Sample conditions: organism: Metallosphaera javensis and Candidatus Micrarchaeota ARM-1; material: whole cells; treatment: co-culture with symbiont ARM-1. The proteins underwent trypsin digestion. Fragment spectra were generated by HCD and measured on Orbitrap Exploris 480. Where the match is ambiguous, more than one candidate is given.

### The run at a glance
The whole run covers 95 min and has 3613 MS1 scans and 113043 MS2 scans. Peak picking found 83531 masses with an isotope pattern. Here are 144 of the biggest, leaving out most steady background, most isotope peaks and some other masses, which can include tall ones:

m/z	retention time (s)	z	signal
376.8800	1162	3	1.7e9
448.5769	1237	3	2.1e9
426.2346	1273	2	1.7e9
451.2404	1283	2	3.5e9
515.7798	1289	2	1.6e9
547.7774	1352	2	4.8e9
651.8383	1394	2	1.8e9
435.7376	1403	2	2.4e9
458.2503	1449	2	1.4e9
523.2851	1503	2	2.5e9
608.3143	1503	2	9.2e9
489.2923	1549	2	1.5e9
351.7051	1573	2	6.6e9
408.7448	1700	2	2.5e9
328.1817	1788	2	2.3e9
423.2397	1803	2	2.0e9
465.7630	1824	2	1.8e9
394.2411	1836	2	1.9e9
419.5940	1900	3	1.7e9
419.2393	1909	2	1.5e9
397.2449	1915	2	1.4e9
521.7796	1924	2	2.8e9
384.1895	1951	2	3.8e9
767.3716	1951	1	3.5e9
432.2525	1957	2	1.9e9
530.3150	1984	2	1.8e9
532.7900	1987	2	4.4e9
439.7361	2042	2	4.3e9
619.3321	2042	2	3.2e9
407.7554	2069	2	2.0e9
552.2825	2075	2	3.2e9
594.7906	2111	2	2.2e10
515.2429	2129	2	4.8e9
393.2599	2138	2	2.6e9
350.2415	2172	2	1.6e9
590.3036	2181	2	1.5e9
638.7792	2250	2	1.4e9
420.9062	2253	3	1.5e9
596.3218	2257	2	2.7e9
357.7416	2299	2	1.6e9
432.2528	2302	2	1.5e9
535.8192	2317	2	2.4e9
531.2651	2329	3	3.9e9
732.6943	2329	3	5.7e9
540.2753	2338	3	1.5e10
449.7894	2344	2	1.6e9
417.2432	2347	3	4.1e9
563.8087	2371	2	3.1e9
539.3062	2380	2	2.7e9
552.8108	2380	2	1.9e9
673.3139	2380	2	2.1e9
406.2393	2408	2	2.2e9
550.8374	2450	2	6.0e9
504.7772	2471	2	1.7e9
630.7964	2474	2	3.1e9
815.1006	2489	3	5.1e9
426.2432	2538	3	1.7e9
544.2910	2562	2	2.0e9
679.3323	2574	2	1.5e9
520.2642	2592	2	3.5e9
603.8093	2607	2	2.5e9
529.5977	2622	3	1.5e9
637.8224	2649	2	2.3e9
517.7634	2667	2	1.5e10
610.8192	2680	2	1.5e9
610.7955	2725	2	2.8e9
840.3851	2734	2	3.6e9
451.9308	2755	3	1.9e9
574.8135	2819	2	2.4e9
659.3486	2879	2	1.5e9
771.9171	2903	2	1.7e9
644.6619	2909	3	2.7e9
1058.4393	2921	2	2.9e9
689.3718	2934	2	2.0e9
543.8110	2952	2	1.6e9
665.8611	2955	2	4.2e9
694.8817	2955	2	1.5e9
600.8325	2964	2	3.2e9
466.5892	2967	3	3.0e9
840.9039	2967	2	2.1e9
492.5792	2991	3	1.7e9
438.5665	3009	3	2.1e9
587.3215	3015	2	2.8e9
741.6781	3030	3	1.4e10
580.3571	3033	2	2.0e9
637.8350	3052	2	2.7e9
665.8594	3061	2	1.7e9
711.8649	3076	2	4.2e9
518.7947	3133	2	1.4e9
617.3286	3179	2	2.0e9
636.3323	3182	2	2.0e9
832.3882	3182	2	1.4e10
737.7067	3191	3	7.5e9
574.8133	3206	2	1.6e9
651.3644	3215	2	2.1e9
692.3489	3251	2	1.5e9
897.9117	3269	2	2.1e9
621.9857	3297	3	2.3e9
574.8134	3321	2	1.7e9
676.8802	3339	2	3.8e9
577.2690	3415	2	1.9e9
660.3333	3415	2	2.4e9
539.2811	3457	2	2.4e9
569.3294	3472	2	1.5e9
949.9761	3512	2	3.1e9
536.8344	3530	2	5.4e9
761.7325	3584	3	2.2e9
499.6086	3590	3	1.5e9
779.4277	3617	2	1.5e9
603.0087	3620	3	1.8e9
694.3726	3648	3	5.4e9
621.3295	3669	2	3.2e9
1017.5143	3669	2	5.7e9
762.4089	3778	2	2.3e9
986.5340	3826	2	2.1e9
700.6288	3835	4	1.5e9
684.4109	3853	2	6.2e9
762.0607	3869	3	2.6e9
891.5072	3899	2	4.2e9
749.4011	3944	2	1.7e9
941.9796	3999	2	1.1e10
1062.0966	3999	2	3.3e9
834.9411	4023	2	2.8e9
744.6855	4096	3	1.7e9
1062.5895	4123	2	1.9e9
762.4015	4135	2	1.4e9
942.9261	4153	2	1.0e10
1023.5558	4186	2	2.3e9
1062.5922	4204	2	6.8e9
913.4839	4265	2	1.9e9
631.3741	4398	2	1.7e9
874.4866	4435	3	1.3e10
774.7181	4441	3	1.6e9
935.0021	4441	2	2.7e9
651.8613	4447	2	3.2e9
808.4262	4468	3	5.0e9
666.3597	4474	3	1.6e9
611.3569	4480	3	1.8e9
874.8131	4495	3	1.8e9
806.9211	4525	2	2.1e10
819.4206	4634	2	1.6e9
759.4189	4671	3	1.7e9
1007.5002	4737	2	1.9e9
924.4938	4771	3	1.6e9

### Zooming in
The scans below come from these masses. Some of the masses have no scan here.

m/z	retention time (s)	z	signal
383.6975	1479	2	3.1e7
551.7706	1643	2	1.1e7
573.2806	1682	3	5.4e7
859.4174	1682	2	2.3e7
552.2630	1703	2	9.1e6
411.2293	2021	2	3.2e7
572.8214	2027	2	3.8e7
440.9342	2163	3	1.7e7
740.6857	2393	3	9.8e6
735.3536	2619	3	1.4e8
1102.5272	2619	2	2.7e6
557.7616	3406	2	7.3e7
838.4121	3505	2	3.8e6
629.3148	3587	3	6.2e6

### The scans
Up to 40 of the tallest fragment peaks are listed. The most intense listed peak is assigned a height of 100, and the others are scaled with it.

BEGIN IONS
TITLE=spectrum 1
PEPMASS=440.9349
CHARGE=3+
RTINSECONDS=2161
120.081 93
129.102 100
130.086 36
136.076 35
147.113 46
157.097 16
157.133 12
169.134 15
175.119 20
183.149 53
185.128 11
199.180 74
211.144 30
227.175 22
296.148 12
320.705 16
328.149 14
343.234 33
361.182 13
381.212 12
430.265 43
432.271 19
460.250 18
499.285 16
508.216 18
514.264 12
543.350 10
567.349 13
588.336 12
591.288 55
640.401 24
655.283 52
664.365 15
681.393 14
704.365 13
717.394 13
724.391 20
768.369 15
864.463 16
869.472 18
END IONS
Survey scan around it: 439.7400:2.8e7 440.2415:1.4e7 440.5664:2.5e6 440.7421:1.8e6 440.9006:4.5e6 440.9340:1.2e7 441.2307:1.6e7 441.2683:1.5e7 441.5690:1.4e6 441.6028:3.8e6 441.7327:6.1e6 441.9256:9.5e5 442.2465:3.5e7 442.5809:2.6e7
Top candidate: PLIKDNPLSPVK (prob. 0.99)
Ions assigned: 129.10 [y1-H2O] | 130.09 [y1-NH3] | 147.11 [y1] | 183.15 [a2] | 211.14 [b2] | 320.71 [y6²⁺] | 343.23 [y3] | 381.21 [b7-NH3²⁺] | 430.27 [y4] | 499.29 [y9²⁺] | 543.35 [y5] | 567.35 [b5] | 640.40 [y6] | 664.37 [b6-NH3] | 681.39 [b6] | 869.47 [y8]

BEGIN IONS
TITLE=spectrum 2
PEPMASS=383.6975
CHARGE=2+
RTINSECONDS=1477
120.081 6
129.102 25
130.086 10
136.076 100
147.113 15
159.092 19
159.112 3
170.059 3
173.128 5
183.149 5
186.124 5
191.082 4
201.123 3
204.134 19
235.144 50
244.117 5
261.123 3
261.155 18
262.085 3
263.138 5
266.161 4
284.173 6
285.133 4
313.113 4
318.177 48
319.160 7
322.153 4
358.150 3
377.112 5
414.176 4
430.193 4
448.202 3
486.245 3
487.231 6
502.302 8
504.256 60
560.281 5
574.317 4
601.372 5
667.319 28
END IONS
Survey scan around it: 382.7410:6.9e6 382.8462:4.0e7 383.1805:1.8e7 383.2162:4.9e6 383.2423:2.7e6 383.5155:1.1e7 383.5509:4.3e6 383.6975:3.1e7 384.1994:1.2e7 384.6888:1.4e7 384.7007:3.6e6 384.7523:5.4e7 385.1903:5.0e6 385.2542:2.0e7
Top candidate: VYWGGGK (prob. 0.99)
Ions assigned: 129.10 [y1-H2O] | 130.09 [y1-NH3] | 136.08 [imm. Y] | 147.11 [y1] | 159.09 [imm. W] | 186.12 [y2-H2O] | 204.13 [y2] | 235.14 [a2] | 244.12 [y5-NH3²⁺] | 261.16 [y3] | 263.14 [b2] | 318.18 [y4] | 358.15 [WGGG internal] | 487.23 [y5-NH3] | 504.26 [y5] | 667.32 [y6]

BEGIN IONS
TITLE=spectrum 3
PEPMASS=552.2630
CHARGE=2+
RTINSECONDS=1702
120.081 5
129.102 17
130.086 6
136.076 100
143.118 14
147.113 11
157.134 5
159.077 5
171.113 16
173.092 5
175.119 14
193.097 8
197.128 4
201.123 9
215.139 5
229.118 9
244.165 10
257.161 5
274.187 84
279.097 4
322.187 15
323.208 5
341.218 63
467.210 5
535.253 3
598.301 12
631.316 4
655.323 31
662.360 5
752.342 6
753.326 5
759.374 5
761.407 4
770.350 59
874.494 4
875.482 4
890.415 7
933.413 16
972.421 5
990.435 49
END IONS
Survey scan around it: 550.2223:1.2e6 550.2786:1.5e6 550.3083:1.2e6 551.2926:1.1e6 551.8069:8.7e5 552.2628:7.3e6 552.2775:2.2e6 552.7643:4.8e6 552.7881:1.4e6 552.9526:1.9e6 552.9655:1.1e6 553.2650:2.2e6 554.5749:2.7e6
Top candidate: IGYN[Deamidated]GPC[Carbamidomethyl]PPK (prob. 0.99)
Ions assigned: 129.10 [y1-H2O] | 130.09 [y1-NH3] | 136.08 [imm. Y] | 143.12 [a2] | 147.11 [y1] | 171.11 [b2] | 244.17 [y2] | 279.10 [YN[Deamidated] internal] | 323.21 [y3-H2O] | 341.22 [y3] | 467.21 [y8²⁺] | 598.30 [y5] | 655.32 [y6] | 753.33 [y7-NH3] | 770.35 [y7] | 933.41 [y8] | 990.44 [y9]

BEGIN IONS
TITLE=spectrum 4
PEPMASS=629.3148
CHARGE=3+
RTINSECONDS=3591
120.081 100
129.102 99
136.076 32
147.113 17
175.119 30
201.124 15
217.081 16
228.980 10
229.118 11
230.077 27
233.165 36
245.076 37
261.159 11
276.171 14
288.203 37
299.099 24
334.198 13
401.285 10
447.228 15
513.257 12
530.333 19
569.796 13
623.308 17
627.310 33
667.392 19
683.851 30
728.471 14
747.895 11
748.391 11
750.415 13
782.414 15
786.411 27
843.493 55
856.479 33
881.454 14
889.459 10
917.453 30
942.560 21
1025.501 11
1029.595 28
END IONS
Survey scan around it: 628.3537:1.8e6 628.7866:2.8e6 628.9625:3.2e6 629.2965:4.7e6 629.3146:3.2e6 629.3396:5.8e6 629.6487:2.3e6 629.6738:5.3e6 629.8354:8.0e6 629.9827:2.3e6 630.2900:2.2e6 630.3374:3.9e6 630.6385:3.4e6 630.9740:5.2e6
Top candidate: EDFKIDLDQDHELLR (prob. 0.99)
Ions assigned: 120.08 [imm. F] | 175.12 [y1] | 201.12 [ID-CO internal] | 217.08 [a2] | 229.12 [ID internal] | 245.08 [b2] | 276.17 [FK internal] | 288.20 [y2] | 334.20 [y5²⁺] | 401.29 [y3] | 447.23 [y7-NH3²⁺] | 513.26 [y8²⁺] | 530.33 [y4] | 569.80 [y9²⁺] | 623.31 [precursor-H2O³⁺] | 627.31 [y10²⁺] | 667.39 [y5] | 683.85 [y11²⁺] | 747.90 [y12²⁺] | 748.39 [y12²⁺+i] | 782.41 [y6] | 1025.50 [y8]

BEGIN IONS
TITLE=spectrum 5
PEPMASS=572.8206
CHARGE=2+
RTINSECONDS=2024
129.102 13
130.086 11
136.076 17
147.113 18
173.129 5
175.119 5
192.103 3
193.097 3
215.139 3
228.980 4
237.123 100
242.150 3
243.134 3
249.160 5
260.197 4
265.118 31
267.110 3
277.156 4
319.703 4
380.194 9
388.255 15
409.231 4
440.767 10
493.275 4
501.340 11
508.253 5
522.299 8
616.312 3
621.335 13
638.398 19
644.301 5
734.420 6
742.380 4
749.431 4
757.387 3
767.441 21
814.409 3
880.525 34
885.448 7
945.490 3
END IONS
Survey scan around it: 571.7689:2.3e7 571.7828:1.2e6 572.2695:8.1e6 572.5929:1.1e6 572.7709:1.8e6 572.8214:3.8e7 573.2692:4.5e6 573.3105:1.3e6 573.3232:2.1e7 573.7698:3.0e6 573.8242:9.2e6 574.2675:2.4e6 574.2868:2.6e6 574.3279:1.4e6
Top candidate: no confident match

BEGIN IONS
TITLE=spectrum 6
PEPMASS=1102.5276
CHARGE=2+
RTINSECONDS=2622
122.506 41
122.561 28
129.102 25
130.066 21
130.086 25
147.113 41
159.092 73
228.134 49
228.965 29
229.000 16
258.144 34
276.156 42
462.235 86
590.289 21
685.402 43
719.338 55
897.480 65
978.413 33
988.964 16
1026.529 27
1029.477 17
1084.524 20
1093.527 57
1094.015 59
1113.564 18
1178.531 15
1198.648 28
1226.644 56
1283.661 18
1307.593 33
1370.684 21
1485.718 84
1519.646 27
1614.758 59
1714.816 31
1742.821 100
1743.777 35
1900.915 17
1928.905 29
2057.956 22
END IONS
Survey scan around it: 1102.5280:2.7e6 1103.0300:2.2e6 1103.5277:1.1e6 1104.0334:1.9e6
Top candidate: INLSTRPDESIGSDEQWEK (prob. 0.99)
Ions assigned: 129.10 [y1-H2O] | 130.09 [y1-NH3] | 147.11 [y1] | 159.09 [imm. W] | 228.13 [b2] | 258.14 [y2-H2O] | 276.16 [y2] | 462.24 [y3] | 590.29 [y4] | 685.40 [b6] | 719.34 [y5] | 897.48 [b8] | 978.41 [y8] | 988.96 [y17²⁺] | 1026.53 [b9] | 1029.48 [b18²⁺] | 1093.53 [precursor-H2O²⁺] | 1094.02 [precursor-NH3²⁺] | 1113.56 [b10] | 1178.53 [y10] | 1198.65 [a11] | 1226.64 [b11] | 1283.66 [b12] | 1307.59 [y11] | 1370.68 [b13] | 1485.72 [b14] | 1519.65 [y13] | 1614.76 [b15] | 1714.82 [a16] | 1742.82 [b16] | 1900.92 [a17] | 1928.91 [b17] | 2057.96 [b18]

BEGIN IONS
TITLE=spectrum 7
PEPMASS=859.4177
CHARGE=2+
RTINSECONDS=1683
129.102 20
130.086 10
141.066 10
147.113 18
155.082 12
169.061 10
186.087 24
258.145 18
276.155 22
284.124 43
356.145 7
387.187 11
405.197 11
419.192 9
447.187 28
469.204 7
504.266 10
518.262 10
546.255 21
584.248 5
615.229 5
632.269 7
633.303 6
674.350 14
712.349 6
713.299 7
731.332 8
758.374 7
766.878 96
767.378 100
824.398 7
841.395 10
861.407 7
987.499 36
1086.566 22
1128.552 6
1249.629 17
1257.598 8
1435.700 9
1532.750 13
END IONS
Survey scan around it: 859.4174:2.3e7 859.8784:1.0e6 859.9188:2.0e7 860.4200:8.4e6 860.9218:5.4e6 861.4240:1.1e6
Top candidate: ANPGEYVKPEEVEEK (prob. 0.99)
Ions assigned: 129.10 [y1-H2O] | 130.09 [y1-NH3] | 147.11 [y1] | 155.08 [PG internal] | 169.06 [b2-NH3] | 186.09 [b2] | 258.15 [y2-H2O] | 276.16 [y2] | 284.12 [PGE internal] | 356.15 [PEE internal] | 387.19 [y3-H2O] | 405.20 [y3] | 447.19 [PGEY internal] | 469.20 [b5] | 504.27 [y4] | 546.26 [PGEYV internal] | 632.27 [b6] | 633.30 [y5] | 674.35 [PGEYVK internal] | 713.30 [PEEVEE internal] | 731.33 [b7] | 766.88 [y13²⁺] | 767.38 [y13²⁺+i] | 841.40 [y7-H2O] | 987.50 [y8] | 1086.57 [y9] | 1249.63 [y10] | 1435.70 [y12] | 1532.75 [y13]

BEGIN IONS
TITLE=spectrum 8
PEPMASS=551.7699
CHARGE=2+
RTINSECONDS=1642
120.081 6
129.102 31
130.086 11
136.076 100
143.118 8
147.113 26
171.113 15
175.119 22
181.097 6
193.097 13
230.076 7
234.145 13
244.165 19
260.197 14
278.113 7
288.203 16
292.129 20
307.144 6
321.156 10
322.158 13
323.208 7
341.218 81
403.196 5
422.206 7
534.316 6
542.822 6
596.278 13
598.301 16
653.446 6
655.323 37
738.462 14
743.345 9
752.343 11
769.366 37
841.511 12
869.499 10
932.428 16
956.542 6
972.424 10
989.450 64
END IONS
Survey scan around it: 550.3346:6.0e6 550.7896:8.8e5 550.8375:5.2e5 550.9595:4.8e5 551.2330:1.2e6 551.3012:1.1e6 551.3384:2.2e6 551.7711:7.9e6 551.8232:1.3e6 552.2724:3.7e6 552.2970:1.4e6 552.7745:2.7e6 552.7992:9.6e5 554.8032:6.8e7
Against scan 3, this peptide measures about 0.99 Da lighter. Shared peaks include that scan's b2, y1, y2, y3, y5 and y6. Shifted by that mass: scan 3's y7 to 769.37, y8 to 932.43, y9 to 989.45.
Top candidate: IGYNGPC[Carbamidomethyl]PPK (prob. 0.99)
Ions assigned: 129.10 [y1-H2O] | 130.09 [y1-NH3] | 136.08 [imm. Y] | 143.12 [a2] | 147.11 [y1] | 171.11 [b2] | 244.17 [y2] | 278.11 [YN internal] | 323.21 [y3-H2O] | 341.22 [y3] | 598.30 [y5] | 655.32 [y6] | 752.34 [y7-NH3] | 769.37 [y7] | 932.43 [y8] | 972.42 [y9-NH3] | 989.45 [y9]

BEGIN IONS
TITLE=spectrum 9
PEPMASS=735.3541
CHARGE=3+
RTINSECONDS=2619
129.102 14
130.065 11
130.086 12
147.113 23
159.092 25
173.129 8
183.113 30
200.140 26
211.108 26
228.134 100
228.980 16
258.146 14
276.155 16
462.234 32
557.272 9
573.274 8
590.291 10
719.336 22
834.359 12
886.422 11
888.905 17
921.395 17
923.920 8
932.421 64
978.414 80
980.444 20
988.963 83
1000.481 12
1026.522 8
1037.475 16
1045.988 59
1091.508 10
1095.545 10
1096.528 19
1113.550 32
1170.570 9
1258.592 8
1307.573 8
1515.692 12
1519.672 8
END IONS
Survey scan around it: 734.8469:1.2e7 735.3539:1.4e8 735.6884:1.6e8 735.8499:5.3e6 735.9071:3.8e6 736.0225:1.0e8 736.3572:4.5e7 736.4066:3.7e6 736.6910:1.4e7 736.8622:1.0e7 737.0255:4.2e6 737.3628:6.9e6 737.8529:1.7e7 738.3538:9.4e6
Same neutral mass as scan 6, in a different charge state and at about the same time. Shared peaks include that scan's y2, y3, y4, y5, y8, y11, y13 and y17²⁺.
Top candidate: INLSTRPDESIGSDEQWEK (prob. 0.99)
Ions assigned: 129.10 [y1-H2O] | 130.09 [y1-NH3] | 147.11 [y1] | 159.09 [imm. W] | 200.14 [a2] | 211.11 [b2-NH3] | 228.13 [b2] | 258.15 [y2-H2O] | 276.16 [y2] | 462.23 [y3] | 573.27 [y4-NH3] | 590.29 [y4] | 719.34 [y5] | 834.36 [y6] | 888.91 [y15²⁺] | 921.40 [y7] | 932.42 [y16²⁺] | 978.41 [y8] | 980.44 [y17-NH3²⁺] | 988.96 [y17²⁺] | 1026.52 [b9] | 1037.48 [y18-NH3²⁺] | 1045.99 [y18²⁺] | 1091.51 [y9] | 1095.55 [b10-H2O] | 1096.53 [b10-NH3] | 1113.55 [b10] | 1307.57 [y11] | 1519.67 [y13]

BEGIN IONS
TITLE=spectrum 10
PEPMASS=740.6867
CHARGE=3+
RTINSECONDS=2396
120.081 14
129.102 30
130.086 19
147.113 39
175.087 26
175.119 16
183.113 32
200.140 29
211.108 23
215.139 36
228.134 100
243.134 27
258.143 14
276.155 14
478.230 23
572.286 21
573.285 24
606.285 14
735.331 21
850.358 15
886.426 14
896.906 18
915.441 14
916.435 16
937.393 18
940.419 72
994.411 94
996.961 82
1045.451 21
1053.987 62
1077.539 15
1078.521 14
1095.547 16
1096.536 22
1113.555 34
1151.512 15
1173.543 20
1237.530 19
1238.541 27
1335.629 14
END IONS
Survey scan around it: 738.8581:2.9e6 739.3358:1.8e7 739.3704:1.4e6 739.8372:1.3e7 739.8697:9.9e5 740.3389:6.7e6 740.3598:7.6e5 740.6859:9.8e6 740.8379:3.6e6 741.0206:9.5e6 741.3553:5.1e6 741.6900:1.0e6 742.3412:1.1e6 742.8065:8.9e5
Relative to scan 6, this peptide measures about 16.00 Da heavier. The peaks in common include scan 6's b2, b10, y1 and y2. Moved by the same mass, divided by the ion's charge: that scan's y3 to 478.23, y4 to 606.29, y5 to 735.33, y8 to 994.41, y17²⁺ to 996.96.
Top candidate: INLSTRPDESIGSDEQW[Oxidation]EK (prob. 0.90)
Ions assigned: 129.10 [y1-H2O] | 130.09 [y1-NH3] | 147.11 [y1] | 200.14 [a2] | 211.11 [b2-NH3] | 228.13 [b2] | 258.14 [y2-H2O] | 276.16 [y2] | 478.23 [y3] | 606.29 [y4] | 735.33 [y5] | 850.36 [y6] | 896.91 [y15²⁺] | 937.39 [y7] | 940.42 [y16²⁺] | 994.41 [y8] | 996.96 [y17²⁺] | 1053.99 [y18²⁺] | 1095.55 [b10-H2O] | 1096.54 [b10-NH3] | 1113.56 [b10]

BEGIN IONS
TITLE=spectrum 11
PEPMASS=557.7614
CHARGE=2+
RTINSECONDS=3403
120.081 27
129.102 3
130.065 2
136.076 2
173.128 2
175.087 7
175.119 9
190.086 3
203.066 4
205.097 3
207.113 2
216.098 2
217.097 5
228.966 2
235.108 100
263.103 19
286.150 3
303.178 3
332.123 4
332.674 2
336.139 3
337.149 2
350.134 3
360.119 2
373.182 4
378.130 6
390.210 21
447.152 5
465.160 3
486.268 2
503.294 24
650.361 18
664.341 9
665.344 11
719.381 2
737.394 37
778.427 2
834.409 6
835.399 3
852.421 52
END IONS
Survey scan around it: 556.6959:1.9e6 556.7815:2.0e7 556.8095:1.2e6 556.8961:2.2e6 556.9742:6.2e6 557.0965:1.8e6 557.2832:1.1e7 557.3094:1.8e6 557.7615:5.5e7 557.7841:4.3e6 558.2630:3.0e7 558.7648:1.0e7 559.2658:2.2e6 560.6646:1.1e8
Top candidate: DFDSFLSQR (prob. 0.99)
Ions assigned: 120.08 [imm. F] | 175.12 [y1] | 203.07 [DS internal] | 216.10 [SQ internal] | 235.11 [a2] | 263.10 [b2] | 286.15 [y2-NH3] | 303.18 [y2] | 350.13 [a3] | 360.12 [b3-H2O] | 373.18 [y3-NH3] | 378.13 [b3] | 390.21 [y3] | 447.15 [b4-H2O] | 465.16 [b4] | 486.27 [y4-NH3] | 503.29 [y4] | 650.36 [y5] | 719.38 [y6-H2O] | 737.39 [y6] | 834.41 [y7-H2O] | 835.40 [y7-NH3] | 852.42 [y7]

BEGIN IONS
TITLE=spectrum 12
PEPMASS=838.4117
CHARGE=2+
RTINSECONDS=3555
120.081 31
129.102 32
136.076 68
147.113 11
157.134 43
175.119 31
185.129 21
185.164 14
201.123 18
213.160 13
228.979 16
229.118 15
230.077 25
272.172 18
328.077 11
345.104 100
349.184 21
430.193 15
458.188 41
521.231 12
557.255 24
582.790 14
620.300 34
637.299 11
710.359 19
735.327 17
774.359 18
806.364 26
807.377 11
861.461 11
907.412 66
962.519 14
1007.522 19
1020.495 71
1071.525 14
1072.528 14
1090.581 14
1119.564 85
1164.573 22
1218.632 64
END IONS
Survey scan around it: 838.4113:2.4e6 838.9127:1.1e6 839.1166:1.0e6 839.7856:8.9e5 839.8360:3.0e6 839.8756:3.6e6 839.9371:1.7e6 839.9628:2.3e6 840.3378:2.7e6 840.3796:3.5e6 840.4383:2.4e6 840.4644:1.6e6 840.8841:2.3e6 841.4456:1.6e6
Top candidate: DNDIVVITADVGDSSR (prob. 0.99)
Ions assigned: 175.12 [y1] | 185.16 [IV-CO internal] | 201.12 [DI-CO internal] | 213.16 [IV internal] | 229.12 [DI internal] | 230.08 [b2] | 328.08 [b3-NH3] | 345.10 [b3] | 349.18 [y3] | 430.19 [a4] | 458.19 [b4] | 521.23 [y5] | 557.26 [b5] | 620.30 [y6] | 735.33 [y7] | 806.36 [y8] | 907.41 [y9] | 1020.50 [y10] | 1119.56 [y11] | 1218.63 [y12]

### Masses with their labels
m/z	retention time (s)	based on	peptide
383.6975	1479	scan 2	VYWGGGK
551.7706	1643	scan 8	IGYNGPC[Carbamidomethyl]PPK
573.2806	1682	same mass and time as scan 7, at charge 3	ANPGEYVKPEEVEEK
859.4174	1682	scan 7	ANPGEYVKPEEVEEK
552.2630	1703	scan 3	IGYN[Deamidated]GPC[Carbamidomethyl]PPK
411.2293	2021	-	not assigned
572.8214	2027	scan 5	not assigned
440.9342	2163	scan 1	PLIKDNPLSPVK
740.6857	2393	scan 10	INLSTRPDESIGSDEQW[Oxidation]EK
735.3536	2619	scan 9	INLSTRPDESIGSDEQWEK
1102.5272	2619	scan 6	INLSTRPDESIGSDEQWEK
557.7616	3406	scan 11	DFDSFLSQR
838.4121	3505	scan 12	DNDIVVITADVGDSSR
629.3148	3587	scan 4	EDFKIDLDQDHELLR